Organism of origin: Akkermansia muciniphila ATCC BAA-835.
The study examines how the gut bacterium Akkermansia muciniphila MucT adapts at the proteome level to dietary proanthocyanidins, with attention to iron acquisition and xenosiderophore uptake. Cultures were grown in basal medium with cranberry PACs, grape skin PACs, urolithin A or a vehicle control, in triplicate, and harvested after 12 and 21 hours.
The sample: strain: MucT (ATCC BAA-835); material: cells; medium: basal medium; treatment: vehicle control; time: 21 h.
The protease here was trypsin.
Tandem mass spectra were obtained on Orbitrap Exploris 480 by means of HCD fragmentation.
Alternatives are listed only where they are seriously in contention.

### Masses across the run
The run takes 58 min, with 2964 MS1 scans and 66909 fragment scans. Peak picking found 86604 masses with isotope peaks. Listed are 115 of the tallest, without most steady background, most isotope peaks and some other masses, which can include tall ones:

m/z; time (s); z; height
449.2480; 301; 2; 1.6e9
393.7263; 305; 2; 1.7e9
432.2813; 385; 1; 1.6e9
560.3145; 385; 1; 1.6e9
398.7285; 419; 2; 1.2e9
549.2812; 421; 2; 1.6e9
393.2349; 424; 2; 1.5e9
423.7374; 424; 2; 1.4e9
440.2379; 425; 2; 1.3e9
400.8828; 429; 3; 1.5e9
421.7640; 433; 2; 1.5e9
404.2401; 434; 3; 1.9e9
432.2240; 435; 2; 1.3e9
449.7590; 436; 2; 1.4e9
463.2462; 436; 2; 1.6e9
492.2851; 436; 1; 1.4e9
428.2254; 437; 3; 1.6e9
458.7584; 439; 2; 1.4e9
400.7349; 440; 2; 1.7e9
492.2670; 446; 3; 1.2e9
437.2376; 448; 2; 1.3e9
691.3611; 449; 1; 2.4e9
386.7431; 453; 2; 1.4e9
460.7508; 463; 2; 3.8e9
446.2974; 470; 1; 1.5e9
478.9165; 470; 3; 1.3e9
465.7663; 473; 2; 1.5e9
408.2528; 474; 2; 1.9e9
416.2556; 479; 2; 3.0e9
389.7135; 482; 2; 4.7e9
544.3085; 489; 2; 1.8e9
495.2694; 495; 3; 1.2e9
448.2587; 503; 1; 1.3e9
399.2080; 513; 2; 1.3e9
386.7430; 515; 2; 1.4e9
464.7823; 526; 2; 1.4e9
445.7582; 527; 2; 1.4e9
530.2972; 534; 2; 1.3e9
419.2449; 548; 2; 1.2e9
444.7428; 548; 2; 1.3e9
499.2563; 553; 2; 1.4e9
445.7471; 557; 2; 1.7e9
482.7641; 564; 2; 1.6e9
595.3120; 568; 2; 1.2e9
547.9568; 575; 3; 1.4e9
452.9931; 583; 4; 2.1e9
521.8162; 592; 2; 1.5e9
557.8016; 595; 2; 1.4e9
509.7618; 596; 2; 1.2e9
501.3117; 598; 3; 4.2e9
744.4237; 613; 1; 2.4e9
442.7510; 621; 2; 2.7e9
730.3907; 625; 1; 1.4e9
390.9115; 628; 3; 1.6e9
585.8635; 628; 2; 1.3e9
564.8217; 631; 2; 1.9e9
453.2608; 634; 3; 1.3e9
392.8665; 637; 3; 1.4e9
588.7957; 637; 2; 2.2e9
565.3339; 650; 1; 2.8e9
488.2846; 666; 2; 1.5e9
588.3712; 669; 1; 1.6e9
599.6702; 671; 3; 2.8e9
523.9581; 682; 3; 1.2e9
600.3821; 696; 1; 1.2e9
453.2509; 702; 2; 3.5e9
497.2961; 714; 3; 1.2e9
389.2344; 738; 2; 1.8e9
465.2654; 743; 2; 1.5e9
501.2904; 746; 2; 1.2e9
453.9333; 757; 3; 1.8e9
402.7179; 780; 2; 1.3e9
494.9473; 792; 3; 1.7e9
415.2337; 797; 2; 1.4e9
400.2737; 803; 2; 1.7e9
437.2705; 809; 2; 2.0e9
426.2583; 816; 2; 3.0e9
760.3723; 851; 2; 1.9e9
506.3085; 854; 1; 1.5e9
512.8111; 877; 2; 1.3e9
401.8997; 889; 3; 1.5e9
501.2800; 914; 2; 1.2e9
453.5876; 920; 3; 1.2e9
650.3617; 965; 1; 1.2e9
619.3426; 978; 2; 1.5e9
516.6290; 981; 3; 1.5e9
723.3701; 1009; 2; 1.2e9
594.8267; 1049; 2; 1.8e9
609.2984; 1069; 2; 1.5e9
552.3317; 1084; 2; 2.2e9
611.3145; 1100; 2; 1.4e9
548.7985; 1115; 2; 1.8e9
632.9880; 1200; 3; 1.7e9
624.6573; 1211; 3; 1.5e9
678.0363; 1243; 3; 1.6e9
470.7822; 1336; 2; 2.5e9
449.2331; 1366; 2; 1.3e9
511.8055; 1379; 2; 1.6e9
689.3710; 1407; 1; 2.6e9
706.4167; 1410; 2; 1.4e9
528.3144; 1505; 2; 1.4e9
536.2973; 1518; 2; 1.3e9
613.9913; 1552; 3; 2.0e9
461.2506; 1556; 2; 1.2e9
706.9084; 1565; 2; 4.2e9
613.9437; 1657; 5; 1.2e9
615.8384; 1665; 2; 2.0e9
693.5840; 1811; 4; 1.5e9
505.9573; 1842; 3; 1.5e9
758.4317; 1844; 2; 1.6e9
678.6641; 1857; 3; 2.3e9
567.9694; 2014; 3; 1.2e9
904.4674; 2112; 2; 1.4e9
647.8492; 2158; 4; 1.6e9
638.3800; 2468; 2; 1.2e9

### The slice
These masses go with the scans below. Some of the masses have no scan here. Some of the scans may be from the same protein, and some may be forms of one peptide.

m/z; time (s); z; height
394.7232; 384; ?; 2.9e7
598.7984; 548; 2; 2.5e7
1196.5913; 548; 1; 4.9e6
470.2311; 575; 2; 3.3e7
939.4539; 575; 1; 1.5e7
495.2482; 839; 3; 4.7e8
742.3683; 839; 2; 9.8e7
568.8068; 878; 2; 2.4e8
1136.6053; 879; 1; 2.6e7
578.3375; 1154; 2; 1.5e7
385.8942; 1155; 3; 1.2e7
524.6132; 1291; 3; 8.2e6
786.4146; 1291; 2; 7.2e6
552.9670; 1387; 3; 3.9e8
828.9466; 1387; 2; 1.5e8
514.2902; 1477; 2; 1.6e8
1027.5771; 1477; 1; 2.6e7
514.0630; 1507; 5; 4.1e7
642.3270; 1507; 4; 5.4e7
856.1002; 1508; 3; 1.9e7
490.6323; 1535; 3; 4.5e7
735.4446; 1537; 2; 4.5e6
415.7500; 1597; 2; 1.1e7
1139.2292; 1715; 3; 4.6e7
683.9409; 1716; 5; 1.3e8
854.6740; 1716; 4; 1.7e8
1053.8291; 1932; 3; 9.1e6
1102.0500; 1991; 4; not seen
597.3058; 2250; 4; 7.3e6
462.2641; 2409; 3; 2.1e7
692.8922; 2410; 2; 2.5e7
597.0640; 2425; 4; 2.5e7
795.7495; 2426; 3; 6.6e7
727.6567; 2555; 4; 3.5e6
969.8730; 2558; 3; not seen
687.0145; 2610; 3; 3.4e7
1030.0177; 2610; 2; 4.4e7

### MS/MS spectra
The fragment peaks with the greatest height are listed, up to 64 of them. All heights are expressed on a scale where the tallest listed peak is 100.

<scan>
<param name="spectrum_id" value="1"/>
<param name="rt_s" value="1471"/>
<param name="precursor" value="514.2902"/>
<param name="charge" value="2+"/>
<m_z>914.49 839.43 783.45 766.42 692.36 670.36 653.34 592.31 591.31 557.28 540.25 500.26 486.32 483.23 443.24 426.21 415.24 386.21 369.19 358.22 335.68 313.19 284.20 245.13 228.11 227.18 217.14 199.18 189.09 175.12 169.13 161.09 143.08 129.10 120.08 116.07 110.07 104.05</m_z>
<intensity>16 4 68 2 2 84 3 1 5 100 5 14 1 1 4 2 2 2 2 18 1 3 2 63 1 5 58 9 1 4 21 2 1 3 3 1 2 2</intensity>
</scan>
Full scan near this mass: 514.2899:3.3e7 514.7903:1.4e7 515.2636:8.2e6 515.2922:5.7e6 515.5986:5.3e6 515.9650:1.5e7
Best match: IMILGGGPNR, 99%
Protein: Carbamoyl phosphate synthase large chain (carB, B2UPH5)
Marked peaks: 175.12 y1 | 386.21 y3 | 443.24 y4 | 500.26 y5 | 557.28 y6 | 670.36 y7 | 335.68 y7++ | 783.45 y8 | 914.49 y9 | 245.13 b2 | 358.22 b3 | 369.19 y3-NH3 | 426.21 y4-NH3 | 483.23 y5-NH3 | 540.25 y6-NH3 | 653.34 y7-NH3 | 766.42 y8-NH3 | 217.14 a2 | 199.18 internal-IL-CO | 227.18 internal-IL | 284.20 internal-ILG | 415.24 internal-MILG | 104.05 immonium M

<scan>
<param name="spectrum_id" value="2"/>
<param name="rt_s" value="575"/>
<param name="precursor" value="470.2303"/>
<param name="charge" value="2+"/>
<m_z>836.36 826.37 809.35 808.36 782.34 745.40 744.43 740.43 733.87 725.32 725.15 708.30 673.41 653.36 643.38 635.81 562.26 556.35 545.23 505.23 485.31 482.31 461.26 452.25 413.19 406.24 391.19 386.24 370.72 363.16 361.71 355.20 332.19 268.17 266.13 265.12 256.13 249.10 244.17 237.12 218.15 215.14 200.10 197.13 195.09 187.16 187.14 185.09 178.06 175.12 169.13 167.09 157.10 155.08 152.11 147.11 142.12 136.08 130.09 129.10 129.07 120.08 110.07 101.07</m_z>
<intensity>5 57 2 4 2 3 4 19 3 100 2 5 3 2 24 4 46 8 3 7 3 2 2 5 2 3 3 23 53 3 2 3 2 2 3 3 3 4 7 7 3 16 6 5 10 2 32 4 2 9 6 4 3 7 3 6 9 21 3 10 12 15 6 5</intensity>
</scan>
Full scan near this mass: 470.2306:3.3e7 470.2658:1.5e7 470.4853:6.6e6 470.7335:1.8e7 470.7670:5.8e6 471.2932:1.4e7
Best match: ITYGNSER, 99%
Protein: Carbamoyl phosphate synthase large chain (carB, B2UPH5)
Marked peaks: 175.12 y1 | 505.23 y4 | 562.26 y5 | 725.32 y6 | 363.16 y6++ | 826.37 y7 | 215.14 b2 | 545.23 y5-NH3 | 708.30 y6-NH3 | 808.36 y7-H2O | 809.35 y7-NH3 | 197.13 b2-H2O | 187.14 a2 | 237.12 internal-TY-CO | 265.12 internal-TY | 136.08 immonium Y
Probable second peptide in the scan: GAAPSAVPAAK [z=2] - 129.07 b2 | 147.11 y1 | 200.10 b3 | 218.15 y2 | 386.24 y4 | 485.31 y5 | 556.35 y6 | 643.38 y7 | 740.43 y8

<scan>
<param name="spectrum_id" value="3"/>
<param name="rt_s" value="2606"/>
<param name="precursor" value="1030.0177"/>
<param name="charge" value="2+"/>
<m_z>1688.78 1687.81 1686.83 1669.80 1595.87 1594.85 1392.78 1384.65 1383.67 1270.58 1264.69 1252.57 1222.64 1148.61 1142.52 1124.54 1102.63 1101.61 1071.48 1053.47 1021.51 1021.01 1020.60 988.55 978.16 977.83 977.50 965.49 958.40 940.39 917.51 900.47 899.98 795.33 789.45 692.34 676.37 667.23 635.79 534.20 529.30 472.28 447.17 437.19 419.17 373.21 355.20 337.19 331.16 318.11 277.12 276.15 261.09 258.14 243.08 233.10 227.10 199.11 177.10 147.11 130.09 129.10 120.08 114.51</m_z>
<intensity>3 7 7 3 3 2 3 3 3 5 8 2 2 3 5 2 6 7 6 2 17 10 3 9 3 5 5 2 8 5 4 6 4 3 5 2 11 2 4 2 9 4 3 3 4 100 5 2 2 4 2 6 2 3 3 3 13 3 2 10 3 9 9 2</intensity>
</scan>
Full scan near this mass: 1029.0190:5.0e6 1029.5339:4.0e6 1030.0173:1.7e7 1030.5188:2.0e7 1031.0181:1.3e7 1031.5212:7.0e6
Best match: EMGFSDKYLAQIFGVPEK, 99%
Protein: Carbamoyl phosphate synthase large chain (carB, B2UPH5)
Marked peaks: 147.11 y1 | 276.15 y2 | 373.21 y3 | 472.28 y4 | 529.30 y5 | 676.37 y6 | 789.45 y7 | 917.51 y8 | 988.55 y9 | 1264.69 y11 | 1392.78 y12 | 1594.85 y14 | 899.98 y16++ | 965.49 y17++ | 261.09 b2 | 318.11 b3 | 667.23 b6 | 795.33 b7 | 958.40 b8 | 1071.48 b9 | 1142.52 b10 | 1270.58 b11 | 635.79 b11++ | 1383.67 b12 | 692.34 b12++ | 1686.83 b15 | 129.10 y1-H2O | 130.09 y1-NH3 | 258.14 y2-H2O | 355.20 y3-H2O | 900.47 y8-NH3 | 243.08 b2-H2O | 447.17 b4-H2O | 534.20 b5-H2O | 940.39 b8-H2O | 1053.47 b9-H2O | 1252.57 b11-H2O | 1669.80 b15-NH3 | 233.10 a2 | 1021.01 precursor-H2O++ | 1021.51 precursor-NH3++ | 199.11 internal-PE-CO | 227.10 internal-PE | 331.16 internal-SDK | 120.08 immonium F | 1595.87 y14 iso1

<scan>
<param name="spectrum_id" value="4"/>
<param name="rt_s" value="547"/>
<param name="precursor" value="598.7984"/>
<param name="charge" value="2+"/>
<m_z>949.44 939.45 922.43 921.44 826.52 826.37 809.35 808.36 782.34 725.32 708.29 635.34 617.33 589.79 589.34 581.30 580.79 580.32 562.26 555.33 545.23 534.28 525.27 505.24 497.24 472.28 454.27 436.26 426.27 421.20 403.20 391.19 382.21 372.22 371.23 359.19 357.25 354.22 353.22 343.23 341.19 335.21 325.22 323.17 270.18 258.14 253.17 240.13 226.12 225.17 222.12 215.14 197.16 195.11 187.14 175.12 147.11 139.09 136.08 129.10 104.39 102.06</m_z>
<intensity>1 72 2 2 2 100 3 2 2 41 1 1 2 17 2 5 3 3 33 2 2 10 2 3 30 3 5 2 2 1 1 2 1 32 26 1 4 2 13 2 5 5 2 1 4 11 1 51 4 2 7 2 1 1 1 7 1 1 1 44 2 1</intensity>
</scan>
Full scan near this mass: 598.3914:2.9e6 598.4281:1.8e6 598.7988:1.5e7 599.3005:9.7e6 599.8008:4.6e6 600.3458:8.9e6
Against scan 2, the neutral mass is about 257.14 Da heavier. The peaks in common include that scan's y1, y4, y5, y6 and y7. Moved by the same mass: that scan's b2 to 472.28 (b4 here).
Best match: EKITYGNSER, 99%
Protein: Carbamoyl phosphate synthase large chain (carB, B2UPH5)
Marked peaks: 175.12 y1 | 391.19 y3 | 505.24 y4 | 562.26 y5 | 725.32 y6 | 826.37 y7 | 939.45 y8 | 534.28 y9++ | 258.14 b2 | 371.23 b3 | 472.28 b4 | 635.34 b5 | 545.23 y5-NH3 | 708.29 y6-NH3 | 808.36 y7-H2O | 809.35 y7-NH3 | 921.44 y8-H2O | 922.43 y8-NH3 | 525.27 y9-H2O++ | 240.13 b2-H2O | 353.22 b3-H2O | 454.27 b4-H2O | 617.33 b5-H2O | 102.06 a1 | 343.23 a3 | 589.79 precursor-H2O++ | 187.14 internal-IT-CO | 215.14 internal-IT | 136.08 immonium Y

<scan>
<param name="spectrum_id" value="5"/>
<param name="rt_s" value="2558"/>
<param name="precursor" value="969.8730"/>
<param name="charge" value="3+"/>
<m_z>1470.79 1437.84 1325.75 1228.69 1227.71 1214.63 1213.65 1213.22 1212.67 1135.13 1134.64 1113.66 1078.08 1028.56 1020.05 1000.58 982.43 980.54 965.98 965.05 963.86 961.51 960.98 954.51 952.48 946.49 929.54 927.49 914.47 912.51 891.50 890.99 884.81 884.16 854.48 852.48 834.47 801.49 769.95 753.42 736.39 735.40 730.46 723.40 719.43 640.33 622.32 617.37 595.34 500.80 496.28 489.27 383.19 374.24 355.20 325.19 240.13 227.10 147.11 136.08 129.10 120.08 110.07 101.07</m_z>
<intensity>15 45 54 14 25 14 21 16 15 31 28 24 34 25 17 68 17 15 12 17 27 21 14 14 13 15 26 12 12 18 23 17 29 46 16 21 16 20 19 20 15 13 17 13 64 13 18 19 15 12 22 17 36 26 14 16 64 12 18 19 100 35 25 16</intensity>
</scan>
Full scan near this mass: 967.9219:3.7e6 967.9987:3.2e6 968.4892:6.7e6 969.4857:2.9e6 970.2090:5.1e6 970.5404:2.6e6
Best match: EKPEGVIVQFGGQTPLNIAQALKDAGVK, 99%
Protein: Carbamoyl phosphate synthase large chain (carB, B2UPH5)
Marked peaks: 147.11 y1 | 374.24 y4 | 489.27 y5 | 617.37 y6 | 801.49 y8 | 929.54 y9 | 1000.58 y10 | 500.80 y10++ | 1113.66 y11 | 1227.71 y12 | 1437.84 y14 | 719.43 y14++ | 769.95 y15++ | 890.99 y18++ | 1028.56 y20++ | 1134.64 y22++ | 1212.67 y24++ | 1325.75 y26++ | 884.16 y26+++ | 355.20 b3 | 640.33 b6 | 753.42 b7 | 852.48 b8 | 980.54 b9 | 954.51 b18++ | 129.10 y1-H2O | 912.51 y9-NH3 | 1020.05 y20-NH3++ | 240.13 b2-H2O | 622.32 b6-H2O | 735.40 b7-H2O | 736.39 b7-NH3 | 834.47 b8-H2O | 963.86 precursor-H2O+++ | 227.10 internal-PE | 325.19 internal-PLN | 383.19 internal-PEGV | 496.28 internal-PEGVI | 595.34 internal-PEGVIV | 101.07 immonium Q | 120.08 immonium F

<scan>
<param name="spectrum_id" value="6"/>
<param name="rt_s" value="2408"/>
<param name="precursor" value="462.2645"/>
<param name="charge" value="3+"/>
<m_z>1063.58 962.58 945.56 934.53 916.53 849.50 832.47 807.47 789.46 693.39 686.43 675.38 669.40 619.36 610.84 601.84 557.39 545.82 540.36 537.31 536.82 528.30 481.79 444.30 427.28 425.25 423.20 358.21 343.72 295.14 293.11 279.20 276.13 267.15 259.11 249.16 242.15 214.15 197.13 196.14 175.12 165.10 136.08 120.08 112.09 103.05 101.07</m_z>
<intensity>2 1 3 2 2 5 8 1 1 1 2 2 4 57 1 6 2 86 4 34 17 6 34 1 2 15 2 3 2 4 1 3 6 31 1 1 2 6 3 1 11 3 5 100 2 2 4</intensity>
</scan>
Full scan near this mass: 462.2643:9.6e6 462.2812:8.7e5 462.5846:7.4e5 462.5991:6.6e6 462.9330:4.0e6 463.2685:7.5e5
Best match: FFQIYELLRR, 99%
Protein: Carbamoyl phosphate synthase large chain (carB, B2UPH5)
Marked peaks: 175.12 y1 | 444.30 y3 | 557.39 y4 | 279.20 y4++ | 686.43 y5 | 343.72 y5++ | 849.50 y6 | 425.25 y6++ | 962.58 y7 | 481.79 y7++ | 545.82 y8++ | 619.36 y9++ | 295.14 b2 | 423.20 b3 | 427.28 y3-NH3 | 540.36 y4-NH3 | 669.40 y5-NH3 | 832.47 y6-NH3 | 945.56 y7-NH3 | 536.82 y8-H2O++ | 537.31 y8-NH3++ | 610.84 y9-NH3++ | 267.15 a2 | 214.15 internal-QI-CO | 242.15 internal-QI | 276.13 internal-FQ | 293.11 internal-YE | 101.07 immonium Q | 112.09 immonium R-NH3 | 120.08 immonium F | 136.08 immonium Y

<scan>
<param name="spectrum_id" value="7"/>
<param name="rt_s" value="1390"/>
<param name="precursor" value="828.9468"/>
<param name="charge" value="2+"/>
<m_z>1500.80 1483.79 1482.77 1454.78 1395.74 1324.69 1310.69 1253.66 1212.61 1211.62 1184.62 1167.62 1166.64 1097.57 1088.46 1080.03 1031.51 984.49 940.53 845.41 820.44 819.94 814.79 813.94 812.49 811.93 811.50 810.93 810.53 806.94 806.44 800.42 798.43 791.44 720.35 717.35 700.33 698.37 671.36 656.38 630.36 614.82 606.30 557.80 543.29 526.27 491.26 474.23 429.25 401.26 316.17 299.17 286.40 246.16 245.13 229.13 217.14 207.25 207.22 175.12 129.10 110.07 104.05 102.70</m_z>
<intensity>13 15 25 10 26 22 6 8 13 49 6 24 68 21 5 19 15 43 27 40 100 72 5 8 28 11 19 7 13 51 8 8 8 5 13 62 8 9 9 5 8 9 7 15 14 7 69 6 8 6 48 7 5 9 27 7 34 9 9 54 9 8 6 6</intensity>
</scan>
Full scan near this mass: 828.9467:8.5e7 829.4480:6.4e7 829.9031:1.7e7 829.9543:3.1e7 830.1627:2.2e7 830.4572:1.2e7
Best match: MIALNIRQPESGTAR, 99%
Protein: Carbamoyl phosphate synthase large chain (carB, B2UPH5)
Marked peaks: 175.12 y1 | 246.16 y2 | 491.26 y5 | 717.35 y7 | 845.41 y8 | 557.80 y10++ | 614.82 y11++ | 671.36 y12++ | 245.13 b2 | 316.17 b3 | 429.25 b4 | 543.29 b5 | 656.38 b6 | 812.49 b7 | 940.53 b8 | 1166.64 b10 | 1253.66 b11 | 1310.69 b12 | 1482.77 b14 | 229.13 y2-NH3 | 474.23 y5-NH3 | 700.33 y7-NH3 | 984.49 y9-NH3 | 1097.57 y10-NH3 | 1211.62 y11-NH3 | 606.30 y11-NH3++ | 1324.69 y12-NH3 | 1395.74 y13-NH3 | 698.37 y13-NH3++ | 526.27 b5-NH3 | 217.14 a2 | 401.26 a4 | 1454.78 a14 | 819.94 precursor-H2O++ | 820.44 precursor-NH3++ | 299.17 internal-ALN | 104.05 immonium M

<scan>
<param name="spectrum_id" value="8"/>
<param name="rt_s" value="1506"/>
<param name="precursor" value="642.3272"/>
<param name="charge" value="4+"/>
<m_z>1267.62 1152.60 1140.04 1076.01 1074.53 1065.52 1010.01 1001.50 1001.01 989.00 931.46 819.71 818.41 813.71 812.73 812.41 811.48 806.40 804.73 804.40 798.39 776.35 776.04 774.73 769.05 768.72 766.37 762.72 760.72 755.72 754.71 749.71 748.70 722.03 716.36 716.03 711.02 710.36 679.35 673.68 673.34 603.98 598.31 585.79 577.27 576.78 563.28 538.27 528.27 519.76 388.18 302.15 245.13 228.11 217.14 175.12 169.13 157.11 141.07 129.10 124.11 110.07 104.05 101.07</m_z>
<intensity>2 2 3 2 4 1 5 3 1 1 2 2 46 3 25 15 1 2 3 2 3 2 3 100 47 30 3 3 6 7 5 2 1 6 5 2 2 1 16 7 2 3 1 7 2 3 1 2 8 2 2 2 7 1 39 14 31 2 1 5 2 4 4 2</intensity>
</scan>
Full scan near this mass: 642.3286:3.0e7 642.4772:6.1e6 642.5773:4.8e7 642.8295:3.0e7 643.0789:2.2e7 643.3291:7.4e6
Best match: IMGTQPEGIRLAEDREYFRER, 90%
Protein: Carbamoyl phosphate synthase large chain (carB, B2UPH5)
Marked peaks: 175.12 y1 | 528.27 y7++ | 585.79 y8++ | 603.98 y14+++ | 679.35 y16+++ | 722.03 y17+++ | 755.72 y18+++ | 774.73 y19+++ | 818.41 y20+++ | 245.13 b2 | 302.15 b3 | 157.11 y1-H2O | 519.76 y7-NH3++ | 576.78 y8-H2O++ | 577.27 y8-NH3++ | 1010.01 y16-NH3++ | 217.14 a2 | 101.07 immonium Q | 104.05 immonium M

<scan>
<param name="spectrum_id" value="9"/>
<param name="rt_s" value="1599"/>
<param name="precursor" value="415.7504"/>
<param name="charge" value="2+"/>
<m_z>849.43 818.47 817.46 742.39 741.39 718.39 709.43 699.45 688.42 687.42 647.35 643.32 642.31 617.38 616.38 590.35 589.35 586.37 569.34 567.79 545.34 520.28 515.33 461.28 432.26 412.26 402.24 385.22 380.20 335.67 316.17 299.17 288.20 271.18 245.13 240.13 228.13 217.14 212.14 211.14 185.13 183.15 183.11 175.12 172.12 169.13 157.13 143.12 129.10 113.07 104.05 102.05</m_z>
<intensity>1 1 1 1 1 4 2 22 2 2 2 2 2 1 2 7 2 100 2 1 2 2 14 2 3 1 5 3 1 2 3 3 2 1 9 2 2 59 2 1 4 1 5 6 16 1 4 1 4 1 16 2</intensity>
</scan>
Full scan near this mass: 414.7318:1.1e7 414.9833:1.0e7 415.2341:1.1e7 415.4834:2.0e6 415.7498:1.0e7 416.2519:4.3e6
Compared with scan 7, this peptide measures about 826.39 Da lighter. Shared peaks include that scan's b2, b3 and y1.
Best match: MIALNIR, 99%
Protein: Carbamoyl phosphate synthase large chain (carB, B2UPH5)
Marked peaks: 175.12 y1 | 288.20 y2 | 402.24 y3 | 515.33 y4 | 586.37 y5 | 699.45 y6 | 245.13 b2 | 316.17 b3 | 271.18 y2-NH3 | 385.22 y3-NH3 | 569.34 y5-NH3 | 217.14 a2 | 157.13 internal-IA-CO | 185.13 internal-IA | 299.17 internal-ALN | 412.26 internal-IALN | 104.05 immonium M
Probable second peptide in the scan: VGALRDEVEAAIKER [z=4] - 228.13 b3 | 432.26 y3 | 545.34 y4 | 741.39 b7

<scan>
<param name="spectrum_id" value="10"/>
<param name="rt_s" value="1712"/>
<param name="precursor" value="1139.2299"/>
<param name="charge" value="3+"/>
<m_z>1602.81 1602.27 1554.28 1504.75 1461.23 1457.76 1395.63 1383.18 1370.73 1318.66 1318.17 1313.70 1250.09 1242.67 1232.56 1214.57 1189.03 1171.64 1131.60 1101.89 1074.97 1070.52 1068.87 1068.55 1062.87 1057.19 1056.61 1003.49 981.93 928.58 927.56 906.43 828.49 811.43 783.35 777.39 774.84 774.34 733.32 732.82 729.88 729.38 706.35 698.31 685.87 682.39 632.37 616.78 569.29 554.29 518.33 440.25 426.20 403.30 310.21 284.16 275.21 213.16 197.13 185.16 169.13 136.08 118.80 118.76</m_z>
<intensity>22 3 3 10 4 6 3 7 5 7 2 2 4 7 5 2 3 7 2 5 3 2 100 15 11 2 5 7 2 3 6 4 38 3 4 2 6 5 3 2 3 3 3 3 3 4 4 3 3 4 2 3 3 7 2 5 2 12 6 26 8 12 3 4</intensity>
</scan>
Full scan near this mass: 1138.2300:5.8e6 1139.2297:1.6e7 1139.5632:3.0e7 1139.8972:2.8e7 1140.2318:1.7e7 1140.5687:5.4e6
Best match: IVPVSGVEHAEYYYSTYSGAADEVPVNDKKK, 90%
Protein: Carbamoyl phosphate synthase large chain (carB, B2UPH5)
Marked peaks: 275.21 y2 | 403.30 y3 | 518.33 y4 | 632.37 y5 | 828.49 y7 | 927.56 y8 | 1056.61 y9 | 1171.64 y10 | 1242.67 y11 | 1313.70 y12 | 1370.73 y13 | 685.87 y13++ | 1457.76 y14 | 729.38 y14++ | 1602.27 y29++ | 213.16 b2 | 310.21 b3 | 1602.81 y15-H2O | 185.16 a2 | 284.16 internal-PVS | 426.20 internal-PVND | 440.25 internal-PVSGV | 554.29 internal-PVNDK | 569.29 internal-PVSGVE | 682.39 internal-PVNDKK | 136.08 immonium Y | 729.88 y14++ iso1

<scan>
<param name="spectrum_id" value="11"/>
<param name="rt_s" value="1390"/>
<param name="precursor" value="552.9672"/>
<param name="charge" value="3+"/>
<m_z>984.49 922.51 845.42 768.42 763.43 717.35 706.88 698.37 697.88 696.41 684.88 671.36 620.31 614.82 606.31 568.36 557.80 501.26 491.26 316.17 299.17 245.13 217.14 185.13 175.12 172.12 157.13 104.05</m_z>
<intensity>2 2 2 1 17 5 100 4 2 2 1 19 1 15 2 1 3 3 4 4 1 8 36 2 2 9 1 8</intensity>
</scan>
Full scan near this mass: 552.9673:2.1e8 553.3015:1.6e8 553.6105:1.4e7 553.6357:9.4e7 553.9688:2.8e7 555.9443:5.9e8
Same neutral mass as scan 7, at another charge and at about the same time. Shared peaks include scan 7's b3, y1, y5, y7, y8, y10++, y11++ and y12++.
Best match: MIALNIRQPESGTAR, 99%
Protein: Carbamoyl phosphate synthase large chain (carB, B2UPH5)
Marked peaks: 175.12 y1 | 491.26 y5 | 620.31 y6 | 717.35 y7 | 845.42 y8 | 501.26 y9++ | 557.80 y10++ | 614.82 y11++ | 671.36 y12++ | 706.88 y13++ | 763.43 y14++ | 245.13 b2 | 316.17 b3 | 984.49 y9-NH3 | 606.31 y11-NH3++ | 697.88 y13-H2O++ | 698.37 y13-NH3++ | 217.14 a2 | 157.13 internal-IA-CO | 185.13 internal-IA | 299.17 internal-ALN | 104.05 immonium M

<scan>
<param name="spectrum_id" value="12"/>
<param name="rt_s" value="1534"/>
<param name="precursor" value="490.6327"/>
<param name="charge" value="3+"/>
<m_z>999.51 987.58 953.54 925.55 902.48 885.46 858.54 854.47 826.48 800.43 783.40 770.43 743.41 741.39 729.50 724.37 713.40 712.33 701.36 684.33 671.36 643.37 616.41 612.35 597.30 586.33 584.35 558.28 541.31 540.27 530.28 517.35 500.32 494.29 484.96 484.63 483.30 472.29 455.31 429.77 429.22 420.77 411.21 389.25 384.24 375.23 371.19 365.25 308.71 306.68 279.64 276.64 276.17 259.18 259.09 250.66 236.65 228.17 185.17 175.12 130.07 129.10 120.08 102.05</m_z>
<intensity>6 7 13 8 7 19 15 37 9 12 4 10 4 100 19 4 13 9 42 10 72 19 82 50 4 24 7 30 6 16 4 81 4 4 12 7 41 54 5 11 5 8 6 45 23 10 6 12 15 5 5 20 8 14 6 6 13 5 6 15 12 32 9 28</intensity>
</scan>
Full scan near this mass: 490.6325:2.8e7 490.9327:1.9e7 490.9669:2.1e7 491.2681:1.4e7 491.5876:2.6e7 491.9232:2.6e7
Best match: RGVAVEEIVKLTR, 99%
Protein: Carbamoyl phosphate synthase large chain (carB, B2UPH5)
Marked peaks: 175.12 y1 | 276.17 y2 | 389.25 y3 | 517.35 y4 | 259.18 y4++ | 616.41 y5 | 308.71 y5++ | 729.50 y6 | 365.25 y6++ | 858.54 y7 | 429.77 y7++ | 987.58 y8 | 494.29 y8++ | 384.24 b4 | 483.30 b5 | 612.35 b6 | 306.68 b6++ | 741.39 b7 | 854.47 b8 | 953.54 b9 | 500.32 y4-NH3 | 250.66 y4-NH3++ | 420.77 y7-H2O++ | 724.37 b7-NH3 | 455.31 a5 | 584.35 a6 | 713.40 a7 | 826.48 a8 | 484.63 precursor-H2O+++ | 484.96 precursor-NH3+++ | 228.17 internal-VK | 259.09 internal-EE | 102.05 immonium E
Probable second peptide in the scan: RQWSLVDNPSLR [z=3] - 375.23 y3 | 472.29 y4 | 558.28 b4 | 586.33 y5 | 671.36 b5 | 701.36 y6 | 770.43 b6 | 800.43 y7 | 885.46 b7 | 999.51 b8

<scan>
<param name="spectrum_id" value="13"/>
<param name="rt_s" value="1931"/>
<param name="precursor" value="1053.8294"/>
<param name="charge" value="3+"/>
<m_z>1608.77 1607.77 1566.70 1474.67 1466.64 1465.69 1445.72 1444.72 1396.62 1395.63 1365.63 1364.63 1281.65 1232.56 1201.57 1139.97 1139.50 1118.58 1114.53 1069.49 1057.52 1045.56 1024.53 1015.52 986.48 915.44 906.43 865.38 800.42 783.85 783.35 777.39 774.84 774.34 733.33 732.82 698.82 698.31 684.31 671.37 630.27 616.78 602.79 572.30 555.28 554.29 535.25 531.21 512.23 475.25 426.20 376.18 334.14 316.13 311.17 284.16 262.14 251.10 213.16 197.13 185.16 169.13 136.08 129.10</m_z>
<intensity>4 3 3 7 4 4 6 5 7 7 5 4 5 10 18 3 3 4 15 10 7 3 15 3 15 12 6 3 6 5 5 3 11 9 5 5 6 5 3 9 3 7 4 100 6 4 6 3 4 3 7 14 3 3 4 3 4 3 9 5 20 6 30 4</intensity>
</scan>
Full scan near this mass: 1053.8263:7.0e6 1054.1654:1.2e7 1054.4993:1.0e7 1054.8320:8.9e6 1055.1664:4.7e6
Relative to scan 10, this peptide measures about 256.20 Da lighter. Recurring here: scan 10's b2. Shifted by that mass: that scan's y7 to 572.30 (y5 here), y8 to 671.37 (y6 here), y9 to 800.42 (y7 here), y10 to 915.44 (y8 here), y11 to 986.48 (y9 here).
Best match: IVPVSGVEHAEYYYSTYSGAADEVPVNDK, 99%
Protein: Carbamoyl phosphate synthase large chain (carB, B2UPH5)
Marked peaks: 262.14 y2 | 376.18 y3 | 475.25 y4 | 572.30 y5 | 671.37 y6 | 800.42 y7 | 915.44 y8 | 986.48 y9 | 1057.52 y10 | 1114.53 y11 | 1201.57 y12 | 1364.63 y13 | 1465.69 y14 | 213.16 b2 | 1118.58 b11 | 1281.65 b12 | 1444.72 b13 | 1607.77 b14 | 129.10 y1-H2O | 554.29 y5-H2O | 555.28 y5-NH3 | 185.16 a2 | 169.13 internal-VP-CO | 197.13 internal-VP | 251.10 internal-YS | 284.16 internal-PVS | 311.17 internal-PVN | 426.20 internal-PVND | 136.08 immonium Y | 1365.63 y13 iso1 | 1445.72 b13 iso1 | 1608.77 b14 iso1

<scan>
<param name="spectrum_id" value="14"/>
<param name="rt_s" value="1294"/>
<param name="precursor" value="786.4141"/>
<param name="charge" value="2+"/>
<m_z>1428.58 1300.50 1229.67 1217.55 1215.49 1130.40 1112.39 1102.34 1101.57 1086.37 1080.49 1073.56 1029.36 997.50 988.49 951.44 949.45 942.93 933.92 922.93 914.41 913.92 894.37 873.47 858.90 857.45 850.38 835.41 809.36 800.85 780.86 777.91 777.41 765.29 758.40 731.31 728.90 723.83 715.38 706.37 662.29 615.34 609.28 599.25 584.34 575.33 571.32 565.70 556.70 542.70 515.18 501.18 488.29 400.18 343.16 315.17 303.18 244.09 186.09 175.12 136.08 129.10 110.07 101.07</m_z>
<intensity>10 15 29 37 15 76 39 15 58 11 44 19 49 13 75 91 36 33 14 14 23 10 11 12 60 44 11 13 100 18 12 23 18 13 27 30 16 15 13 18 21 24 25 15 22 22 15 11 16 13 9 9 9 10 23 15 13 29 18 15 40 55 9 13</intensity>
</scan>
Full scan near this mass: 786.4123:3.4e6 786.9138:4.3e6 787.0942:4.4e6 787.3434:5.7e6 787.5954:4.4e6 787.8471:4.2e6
Best match: DAGVKIMGTQPEGIR, 99%
Protein: Carbamoyl phosphate synthase large chain (carB, B2UPH5)
Marked peaks: 175.12 y1 | 571.32 y5 | 857.45 y8 | 988.49 y9 | 1101.57 y10 | 1229.67 y11 | 615.34 y11++ | 728.90 y14++ | 244.09 b3 | 343.16 b4 | 584.34 b6 | 715.38 b7 | 315.17 a4 | 777.41 precursor-H2O++ | 777.91 precursor-NH3++ | 101.07 immonium Q

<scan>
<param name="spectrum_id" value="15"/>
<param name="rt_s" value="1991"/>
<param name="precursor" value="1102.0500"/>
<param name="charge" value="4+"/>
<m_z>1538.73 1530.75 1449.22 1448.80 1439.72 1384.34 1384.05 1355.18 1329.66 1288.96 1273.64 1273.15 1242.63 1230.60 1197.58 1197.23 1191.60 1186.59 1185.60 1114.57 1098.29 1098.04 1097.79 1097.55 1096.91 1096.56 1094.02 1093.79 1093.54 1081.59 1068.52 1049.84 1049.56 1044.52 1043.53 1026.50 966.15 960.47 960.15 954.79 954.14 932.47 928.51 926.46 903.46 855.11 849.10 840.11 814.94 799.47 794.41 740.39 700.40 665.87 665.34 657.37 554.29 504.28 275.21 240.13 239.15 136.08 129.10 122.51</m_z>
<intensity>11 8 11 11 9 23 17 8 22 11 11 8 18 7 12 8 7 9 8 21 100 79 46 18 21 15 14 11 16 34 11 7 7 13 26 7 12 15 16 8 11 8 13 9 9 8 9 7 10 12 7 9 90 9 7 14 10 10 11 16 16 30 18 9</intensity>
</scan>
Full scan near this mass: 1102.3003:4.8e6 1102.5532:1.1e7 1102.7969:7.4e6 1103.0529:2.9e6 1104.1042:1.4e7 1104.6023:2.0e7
Best match: QKDGITATFRIVPVSGVEHAEYYYSTYSGAADEVPVNDKK, 90%
Protein: Carbamoyl phosphate synthase large chain (carB, B2UPH5)
Marked peaks: 275.21 y2 | 504.28 y4 | 700.40 y6 | 799.47 y7 | 928.51 y8 | 1043.53 y9 | 1114.57 y10 | 1242.63 y12 | 1329.66 y13 | 665.34 y13++ | 1197.58 y32+++ | 129.10 y1-H2O | 1026.50 y9-NH3 | 1096.56 y10-H2O | 239.15 b2-H2O | 240.13 b2-NH3 | 657.37 b12-NH3++ | 1191.60 b22-NH3++ | 1097.55 precursor-H2O++++ | 1097.79 precursor-NH3++++ | 554.29 internal-PVNDK | 136.08 immonium Y | 1098.04 precursor-NH3++++ iso1 | 1098.29 precursor-NH3++++ iso2

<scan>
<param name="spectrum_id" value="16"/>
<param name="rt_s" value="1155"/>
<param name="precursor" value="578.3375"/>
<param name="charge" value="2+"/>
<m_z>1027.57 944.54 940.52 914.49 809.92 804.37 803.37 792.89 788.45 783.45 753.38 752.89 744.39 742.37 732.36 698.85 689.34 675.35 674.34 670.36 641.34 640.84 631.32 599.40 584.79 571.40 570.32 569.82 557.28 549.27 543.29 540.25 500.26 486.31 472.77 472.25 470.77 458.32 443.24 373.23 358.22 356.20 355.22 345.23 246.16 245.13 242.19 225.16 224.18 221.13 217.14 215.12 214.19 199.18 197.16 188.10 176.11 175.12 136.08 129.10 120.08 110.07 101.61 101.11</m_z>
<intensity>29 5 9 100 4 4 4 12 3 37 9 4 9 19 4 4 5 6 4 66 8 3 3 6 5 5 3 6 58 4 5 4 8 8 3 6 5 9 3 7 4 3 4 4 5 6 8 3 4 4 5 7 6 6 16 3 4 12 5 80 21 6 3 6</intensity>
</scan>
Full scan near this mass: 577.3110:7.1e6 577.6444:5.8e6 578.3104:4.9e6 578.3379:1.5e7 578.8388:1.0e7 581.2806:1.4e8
Relative to scan 1, the neutral mass is about 128.09 Da heavier. Shared peaks include that scan's y1, y4, y5, y6, y7, y8 and y9. Shifted by that mass: scan 1's b2 to 373.23 (b3 here), b3 to 486.31 (b4 here).
Best match: KIMILGGGPNR, 99%
Protein: Carbamoyl phosphate synthase large chain (carB, B2UPH5)
Marked peaks: 175.12 y1 | 443.24 y4 | 500.26 y5 | 557.28 y6 | 670.36 y7 | 783.45 y8 | 914.49 y9 | 1027.57 y10 | 242.19 b2 | 373.23 b3 | 486.31 b4 | 599.40 b5 | 540.25 y6-NH3 | 224.18 b2-H2O | 225.16 b2-NH3 | 355.22 b3-H2O | 356.20 b3-NH3 | 101.11 a1 | 214.19 a2 | 458.32 a4 | 571.40 a5 | 569.82 precursor-NH3++ | 217.14 internal-IM-CO | 245.13 internal-IM | 358.22 internal-IMI

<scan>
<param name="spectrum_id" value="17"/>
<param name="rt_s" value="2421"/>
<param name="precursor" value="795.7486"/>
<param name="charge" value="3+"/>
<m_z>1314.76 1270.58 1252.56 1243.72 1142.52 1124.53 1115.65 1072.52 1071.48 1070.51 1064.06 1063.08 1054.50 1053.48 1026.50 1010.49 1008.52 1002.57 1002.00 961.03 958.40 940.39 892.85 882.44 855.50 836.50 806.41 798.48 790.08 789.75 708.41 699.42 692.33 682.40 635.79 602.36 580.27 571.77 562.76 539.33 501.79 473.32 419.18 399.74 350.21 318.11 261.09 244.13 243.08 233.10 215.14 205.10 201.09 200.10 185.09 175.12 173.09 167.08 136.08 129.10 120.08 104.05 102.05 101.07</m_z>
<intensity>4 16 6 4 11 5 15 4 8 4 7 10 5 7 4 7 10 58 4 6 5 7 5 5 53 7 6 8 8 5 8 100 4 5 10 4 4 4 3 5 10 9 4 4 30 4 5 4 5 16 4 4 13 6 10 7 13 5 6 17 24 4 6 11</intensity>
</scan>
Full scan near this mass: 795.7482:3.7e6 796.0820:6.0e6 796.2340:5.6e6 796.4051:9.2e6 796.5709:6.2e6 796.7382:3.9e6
Against scan 3, this peptide measures about 326.20 Da heavier. Shared peaks include scan 3's b2, b3, b8, b9, b10, b11, b11++ and b12++. Shifted by that mass: that scan's y1 to 473.32 (y4 here), y2 to 602.36 (y5 here), y3 to 699.42 (y6 here), y4 to 798.48 (y7 here), y5 to 855.50 (y8 here).
Best match: EMGFSDKYLAQIFGVPEKAVR, 99%
Protein: Carbamoyl phosphate synthase large chain (carB, B2UPH5)
Marked peaks: 175.12 y1 | 473.32 y4 | 602.36 y5 | 699.42 y6 | 350.21 y6++ | 798.48 y7 | 399.74 y7++ | 855.50 y8 | 1002.57 y9 | 501.79 y9++ | 1115.65 y10 | 1243.72 y11 | 1314.76 y12 | 961.03 y17++ | 1063.08 y19++ | 261.09 b2 | 318.11 b3 | 958.40 b8 | 1071.48 b9 | 1142.52 b10 | 571.77 b10++ | 1270.58 b11 | 635.79 b11++ | 692.33 b12++ | 243.08 b2-H2O | 940.39 b8-H2O | 1053.48 b9-H2O | 562.76 b10-H2O++ | 1252.56 b11-H2O | 102.05 a1 | 233.10 a2 | 789.75 precursor-H2O+++ | 790.08 precursor-NH3+++ | 200.10 internal-AQ | 205.10 internal-GF | 244.13 internal-DK | 101.07 immonium Q | 104.05 immonium M | 120.08 immonium F | 136.08 immonium Y

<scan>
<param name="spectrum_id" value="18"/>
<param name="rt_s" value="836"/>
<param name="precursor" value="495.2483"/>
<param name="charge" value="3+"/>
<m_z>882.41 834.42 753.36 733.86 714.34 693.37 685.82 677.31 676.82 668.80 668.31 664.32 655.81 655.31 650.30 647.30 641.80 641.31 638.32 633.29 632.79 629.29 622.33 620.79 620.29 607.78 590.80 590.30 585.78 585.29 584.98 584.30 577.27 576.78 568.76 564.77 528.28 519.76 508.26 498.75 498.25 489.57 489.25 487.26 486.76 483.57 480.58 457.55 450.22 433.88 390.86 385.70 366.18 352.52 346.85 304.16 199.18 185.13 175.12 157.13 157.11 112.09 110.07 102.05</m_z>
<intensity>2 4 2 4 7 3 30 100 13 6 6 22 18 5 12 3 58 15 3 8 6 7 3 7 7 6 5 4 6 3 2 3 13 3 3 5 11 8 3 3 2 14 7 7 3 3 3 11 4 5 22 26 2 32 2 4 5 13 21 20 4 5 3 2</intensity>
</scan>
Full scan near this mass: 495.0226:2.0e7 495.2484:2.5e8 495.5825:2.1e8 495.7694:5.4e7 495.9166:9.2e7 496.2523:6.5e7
Compared with scan 8, this peptide measures about 1082.56 Da lighter. Shared peaks include that scan's y1, y7++ and y8++. Shifted by that mass, divided by the ion's charge: scan 8's y20+++ to 457.55 (y10+++ here).
Best match: LAEDREYFRER, 99%
Protein: Carbamoyl phosphate synthase large chain (carB, B2UPH5)
Marked peaks: 175.12 y1 | 304.16 y2 | 385.70 y5++ | 450.22 y6++ | 528.28 y7++ | 585.78 y8++ | 390.86 y8+++ | 650.30 y9++ | 433.88 y9+++ | 685.82 y10++ | 457.55 y10+++ | 185.13 b2 | 585.29 b5 | 714.34 b6 | 590.80 b9++ | 655.31 b10++ | 157.11 y1-H2O | 590.30 y4-NH3 | 753.36 y5-NH3 | 882.41 y6-NH3 | 519.76 y7-NH3++ | 576.78 y8-H2O++ | 577.27 y8-NH3++ | 641.31 y9-H2O++ | 641.80 y9-NH3++ | 676.82 y10-H2O++ | 677.31 y10-NH3++ | 157.13 a2 | 489.25 precursor-H2O+++ | 489.57 precursor-NH3+++ | 102.05 immonium E | 112.09 immonium R-NH3

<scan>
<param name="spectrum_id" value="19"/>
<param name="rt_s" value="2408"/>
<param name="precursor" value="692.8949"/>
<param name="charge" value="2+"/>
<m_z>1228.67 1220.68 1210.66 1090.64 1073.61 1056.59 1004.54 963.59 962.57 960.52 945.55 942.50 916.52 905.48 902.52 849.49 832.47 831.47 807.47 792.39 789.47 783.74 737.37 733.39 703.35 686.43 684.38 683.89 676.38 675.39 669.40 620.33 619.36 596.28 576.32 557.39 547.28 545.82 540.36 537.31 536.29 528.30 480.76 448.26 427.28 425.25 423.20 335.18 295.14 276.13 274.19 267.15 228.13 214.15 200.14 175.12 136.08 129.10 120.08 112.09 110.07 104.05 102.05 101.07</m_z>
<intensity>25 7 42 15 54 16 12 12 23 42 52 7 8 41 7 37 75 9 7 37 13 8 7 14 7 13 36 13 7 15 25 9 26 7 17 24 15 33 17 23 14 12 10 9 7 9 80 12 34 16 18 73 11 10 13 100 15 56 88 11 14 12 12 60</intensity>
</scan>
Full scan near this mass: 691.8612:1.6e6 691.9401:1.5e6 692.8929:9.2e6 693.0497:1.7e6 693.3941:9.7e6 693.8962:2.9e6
The same neutral mass as scan 6, at another charge and at about the same time. Recurring here: scan 6's y1, y4, y5, y6, y6++, y7, y8++ and y9++.
Best match: FFQIYELLRR, 99%
Protein: Carbamoyl phosphate synthase large chain (carB, B2UPH5)
Marked peaks: 175.12 y1 | 557.39 y4 | 686.43 y5 | 849.49 y6 | 425.25 y6++ | 962.57 y7 | 1090.64 y8 | 545.82 y8++ | 619.36 y9++ | 295.14 b2 | 423.20 b3 | 536.29 b4 | 1210.66 b9 | 427.28 y3-NH3 | 540.36 y4-NH3 | 669.40 y5-NH3 | 832.47 y6-NH3 | 945.55 y7-NH3 | 1073.61 y8-NH3 | 537.31 y8-NH3++ | 1220.68 y9-NH3 | 267.15 a2 | 683.89 precursor-H2O++ | 684.38 precursor-NH3++ | 276.13 internal-FQ | 101.07 immonium Q | 102.05 immonium E | 112.09 immonium R-NH3 | 120.08 immonium F | 136.08 immonium Y

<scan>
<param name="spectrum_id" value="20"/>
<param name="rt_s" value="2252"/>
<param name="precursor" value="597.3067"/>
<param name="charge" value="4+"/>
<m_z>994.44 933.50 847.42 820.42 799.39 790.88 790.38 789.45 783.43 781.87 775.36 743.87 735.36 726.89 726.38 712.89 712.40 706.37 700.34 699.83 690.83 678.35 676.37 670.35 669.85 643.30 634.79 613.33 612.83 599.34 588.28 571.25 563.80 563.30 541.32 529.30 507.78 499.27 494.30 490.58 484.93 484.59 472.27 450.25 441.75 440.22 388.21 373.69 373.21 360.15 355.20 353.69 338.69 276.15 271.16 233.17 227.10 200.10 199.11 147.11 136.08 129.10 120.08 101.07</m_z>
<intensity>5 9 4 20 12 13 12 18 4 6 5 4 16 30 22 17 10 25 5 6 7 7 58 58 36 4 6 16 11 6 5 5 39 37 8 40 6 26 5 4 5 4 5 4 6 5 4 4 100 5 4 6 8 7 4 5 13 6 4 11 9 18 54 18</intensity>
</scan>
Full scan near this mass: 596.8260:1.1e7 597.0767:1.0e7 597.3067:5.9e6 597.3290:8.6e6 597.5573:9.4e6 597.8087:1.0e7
Compared with scan 3, this peptide measures about 327.18 Da heavier. The peaks in common include that scan's y1, y2, y3, y4, y5, y6 and y7. Shifted by that mass, divided by the ion's charge: scan 3's b2 to 588.28 (b5 here), b11++ to 799.39 (b14++ here).
Best match: QAKEMGFSDKYLAQIFGVPEK, 99%
Protein: Carbamoyl phosphate synthase large chain (carB, B2UPH5)
Marked peaks: 147.11 y1 | 276.15 y2 | 373.21 y3 | 472.27 y4 | 529.30 y5 | 676.37 y6 | 338.69 y6++ | 789.45 y7 | 200.10 b2 | 588.28 b5 | 994.44 b9 | 643.30 b11++ | 699.83 b12++ | 735.36 b13++ | 490.58 b13+++ | 799.39 b14++ | 129.10 y1-H2O | 355.20 y3-H2O | 450.25 y8-H2O++ | 440.22 b4-NH3 | 571.25 b5-NH3 | 775.36 b7-NH3 | 634.79 b11-NH3++ | 690.83 b12-H2O++ | 790.38 b14-H2O++ | 790.88 b14-NH3++ | 847.42 b15-NH3++ | 101.07 a1 | 199.11 internal-PE-CO | 227.10 internal-PE | 120.08 immonium F | 136.08 immonium Y
Probable second peptide in the scan: RRLDIPMDQVNLLNPDFLSK [z=4] - 494.30 y4 | 541.32 b4 | 706.37 y6 | 820.42 y7 | 933.50 y8

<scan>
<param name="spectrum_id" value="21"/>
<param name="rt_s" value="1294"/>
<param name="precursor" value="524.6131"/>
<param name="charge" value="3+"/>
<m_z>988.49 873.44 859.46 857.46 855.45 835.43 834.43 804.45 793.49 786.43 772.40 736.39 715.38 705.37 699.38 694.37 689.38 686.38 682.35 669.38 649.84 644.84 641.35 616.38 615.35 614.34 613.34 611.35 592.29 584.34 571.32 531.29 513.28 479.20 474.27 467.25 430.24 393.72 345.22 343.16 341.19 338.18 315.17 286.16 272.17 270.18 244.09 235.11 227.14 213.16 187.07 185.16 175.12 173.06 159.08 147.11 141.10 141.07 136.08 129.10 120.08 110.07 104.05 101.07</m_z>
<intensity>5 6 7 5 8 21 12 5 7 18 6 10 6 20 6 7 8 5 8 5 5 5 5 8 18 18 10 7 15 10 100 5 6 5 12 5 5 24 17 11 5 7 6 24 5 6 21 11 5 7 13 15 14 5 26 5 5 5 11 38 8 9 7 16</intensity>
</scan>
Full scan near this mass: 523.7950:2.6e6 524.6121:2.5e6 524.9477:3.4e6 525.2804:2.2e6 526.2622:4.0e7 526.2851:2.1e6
Same neutral mass as scan 14, in a different charge state and at about the same time. Shared peaks include that scan's b3, b4, b6, b7, y1, y5, y8 and y9.
Best match: DAGVKIMGTQPEGIR, 99%
Protein: Carbamoyl phosphate synthase large chain (carB, B2UPH5)
Marked peaks: 175.12 y1 | 345.22 y3 | 474.27 y4 | 571.32 y5 | 286.16 y5++ | 699.38 y6 | 857.46 y8 | 988.49 y9 | 187.07 b2 | 244.09 b3 | 343.16 b4 | 584.34 b6 | 715.38 b7 | 772.40 b8 | 682.35 y6-NH3 | 341.19 y6-H2O++ | 855.45 b9-H2O | 159.08 a2 | 315.17 a4 | 430.24 internal-KIMG | 101.07 immonium Q | 104.05 immonium M

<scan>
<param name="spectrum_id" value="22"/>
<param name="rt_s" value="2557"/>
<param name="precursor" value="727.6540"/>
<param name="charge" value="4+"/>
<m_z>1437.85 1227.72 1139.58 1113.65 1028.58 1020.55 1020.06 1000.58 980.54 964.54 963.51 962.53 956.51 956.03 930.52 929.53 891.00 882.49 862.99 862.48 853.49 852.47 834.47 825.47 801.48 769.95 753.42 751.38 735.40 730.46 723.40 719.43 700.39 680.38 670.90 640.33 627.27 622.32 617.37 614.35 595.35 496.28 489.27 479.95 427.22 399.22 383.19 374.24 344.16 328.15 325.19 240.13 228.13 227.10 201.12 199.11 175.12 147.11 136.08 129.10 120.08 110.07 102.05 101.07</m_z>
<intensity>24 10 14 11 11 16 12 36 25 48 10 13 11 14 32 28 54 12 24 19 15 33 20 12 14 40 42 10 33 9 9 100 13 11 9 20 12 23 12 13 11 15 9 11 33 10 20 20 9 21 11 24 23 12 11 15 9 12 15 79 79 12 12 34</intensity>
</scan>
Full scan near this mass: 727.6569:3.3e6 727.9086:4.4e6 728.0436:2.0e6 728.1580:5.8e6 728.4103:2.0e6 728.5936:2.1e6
The same neutral mass as scan 5, at another charge and at about the same time. Recurring here: that scan's y10, y11, y12, y14, y14++, y15++, y18++ and y20++.
Best match: EKPEGVIVQFGGQTPLNIAQALKDAGVK, 99%
Protein: Carbamoyl phosphate synthase large chain (carB, B2UPH5)
Marked peaks: 147.11 y1 | 374.24 y4 | 489.27 y5 | 617.37 y6 | 730.46 y7 | 801.48 y8 | 929.53 y9 | 1000.58 y10 | 1113.65 y11 | 1227.72 y12 | 614.35 y12++ | 670.90 y13++ | 1437.85 y14 | 719.43 y14++ | 479.95 y14+++ | 769.95 y15++ | 862.48 y17++ | 891.00 y18++ | 964.54 y19++ | 1028.58 y20++ | 640.33 b6 | 753.42 b7 | 852.47 b8 | 980.54 b9 | 129.10 y1-H2O | 825.47 y16-NH3++ | 853.49 y17-H2O++ | 882.49 y18-NH3++ | 956.03 y19-NH3++ | 1020.06 y20-NH3++ | 240.13 b2-H2O | 622.32 b6-H2O | 735.40 b7-H2O | 834.47 b8-H2O | 962.53 b9-H2O | 963.51 b9-NH3 | 102.05 a1 | 723.40 precursor-NH3++++ | 199.11 internal-TP | 227.10 internal-PE | 228.13 internal-VQ | 325.19 internal-PLN | 344.16 internal-GGQT | 383.19 internal-PEGV | 399.22 internal-EGVI | 496.28 internal-PEGVI | 101.07 immonium Q | 120.08 immonium F | 862.99 y17++ iso1

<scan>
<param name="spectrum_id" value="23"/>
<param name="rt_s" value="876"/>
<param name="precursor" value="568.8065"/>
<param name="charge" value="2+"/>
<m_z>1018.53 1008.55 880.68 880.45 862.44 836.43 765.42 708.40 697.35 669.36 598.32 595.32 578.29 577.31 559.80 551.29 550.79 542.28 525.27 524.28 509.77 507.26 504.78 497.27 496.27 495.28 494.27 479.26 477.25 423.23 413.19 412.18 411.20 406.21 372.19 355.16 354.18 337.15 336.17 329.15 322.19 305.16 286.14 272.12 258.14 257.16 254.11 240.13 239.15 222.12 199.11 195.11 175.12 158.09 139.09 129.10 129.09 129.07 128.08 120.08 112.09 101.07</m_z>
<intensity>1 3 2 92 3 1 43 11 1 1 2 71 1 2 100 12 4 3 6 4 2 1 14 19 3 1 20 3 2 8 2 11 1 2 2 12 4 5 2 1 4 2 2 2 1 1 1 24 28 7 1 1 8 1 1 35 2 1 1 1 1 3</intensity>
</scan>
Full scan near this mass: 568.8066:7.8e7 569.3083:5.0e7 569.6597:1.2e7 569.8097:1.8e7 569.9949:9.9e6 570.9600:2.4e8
Best match: QKDGITATFR, 99%
Protein: Carbamoyl phosphate synthase large chain (carB, B2UPH5)
Marked peaks: 175.12 y1 | 322.19 y2 | 423.23 y3 | 494.27 y4 | 595.32 y5 | 708.40 y6 | 765.42 y7 | 880.45 y8 | 1008.55 y9 | 504.78 y9++ | 257.16 b2 | 372.19 b3 | 158.09 y1-NH3 | 305.16 y2-NH3 | 406.21 y3-NH3 | 477.25 y4-NH3 | 577.31 y5-H2O | 578.29 y5-NH3 | 862.44 y8-H2O | 239.15 b2-H2O | 240.13 b2-NH3 | 354.18 b3-H2O | 355.16 b3-NH3 | 411.20 b4-H2O | 412.18 b4-NH3 | 524.28 b5-H2O | 525.27 b5-NH3 | 697.35 b7-NH3 | 101.07 a1 | 559.80 precursor-H2O++ | 286.14 internal-DGI | 112.09 immonium R-NH3 | 120.08 immonium F

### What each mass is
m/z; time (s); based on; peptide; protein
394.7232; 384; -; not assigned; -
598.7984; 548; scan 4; EKITYGNSER; carB
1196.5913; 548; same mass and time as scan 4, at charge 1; EKITYGNSER; carB
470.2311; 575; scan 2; ITYGNSER; carB
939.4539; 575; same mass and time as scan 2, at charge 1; ITYGNSER; carB
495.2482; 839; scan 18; LAEDREYFRER; carB
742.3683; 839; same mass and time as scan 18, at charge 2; LAEDREYFRER; carB
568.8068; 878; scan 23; QKDGITATFR; carB
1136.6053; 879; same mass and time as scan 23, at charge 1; QKDGITATFR; carB
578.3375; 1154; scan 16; KIMILGGGPNR; carB
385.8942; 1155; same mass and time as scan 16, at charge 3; KIMILGGGPNR; carB
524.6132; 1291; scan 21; DAGVKIMGTQPEGIR; carB
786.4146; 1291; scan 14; DAGVKIMGTQPEGIR; carB
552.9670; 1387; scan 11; MIALNIRQPESGTAR; carB
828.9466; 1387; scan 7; MIALNIRQPESGTAR; carB
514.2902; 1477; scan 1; IMILGGGPNR; carB
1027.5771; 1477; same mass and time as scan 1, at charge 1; IMILGGGPNR; carB
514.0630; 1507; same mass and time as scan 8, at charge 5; IMGTQPEGIRLAEDREYFRER; carB
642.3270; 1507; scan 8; IMGTQPEGIRLAEDREYFRER; carB
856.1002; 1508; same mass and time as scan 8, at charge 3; IMGTQPEGIRLAEDREYFRER; carB
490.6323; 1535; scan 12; RGVAVEEIVKLTR; carB
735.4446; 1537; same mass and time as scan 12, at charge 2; RGVAVEEIVKLTR; carB
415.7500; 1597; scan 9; MIALNIR; carB
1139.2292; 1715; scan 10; IVPVSGVEHAEYYYSTYSGAADEVPVNDKKK; carB
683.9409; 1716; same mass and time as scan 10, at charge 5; IVPVSGVEHAEYYYSTYSGAADEVPVNDKKK; carB
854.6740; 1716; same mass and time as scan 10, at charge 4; IVPVSGVEHAEYYYSTYSGAADEVPVNDKKK; carB
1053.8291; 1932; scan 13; IVPVSGVEHAEYYYSTYSGAADEVPVNDK; carB
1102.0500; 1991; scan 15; QKDGITATFRIVPVSGVEHAEYYYSTYSGAADEVPVNDKK; carB
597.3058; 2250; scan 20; QAKEMGFSDKYLAQIFGVPEK; carB
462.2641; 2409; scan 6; FFQIYELLRR; carB
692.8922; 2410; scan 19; FFQIYELLRR; carB
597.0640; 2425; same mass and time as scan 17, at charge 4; EMGFSDKYLAQIFGVPEKAVR; carB
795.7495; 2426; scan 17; EMGFSDKYLAQIFGVPEKAVR; carB
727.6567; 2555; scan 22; EKPEGVIVQFGGQTPLNIAQALKDAGVK; carB
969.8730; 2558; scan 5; EKPEGVIVQFGGQTPLNIAQALKDAGVK; carB
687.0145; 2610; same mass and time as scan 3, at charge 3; EMGFSDKYLAQIFGVPEK; carB
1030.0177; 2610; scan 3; EMGFSDKYLAQIFGVPEK; carB

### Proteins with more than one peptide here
- Scans 1, 2, 3, 4, 5, 6, 7, 8, 9, 10, 11, 12, 13, 14, 15, 16, 17, 18, 19, 20, 21, 22 and 23: 19 peptides of Carbamoyl phosphate synthase large chain (carB, B2UPH5). These scans cover residues 422-453, 487-510, 514-564 and 626-689 of its 1064 residues.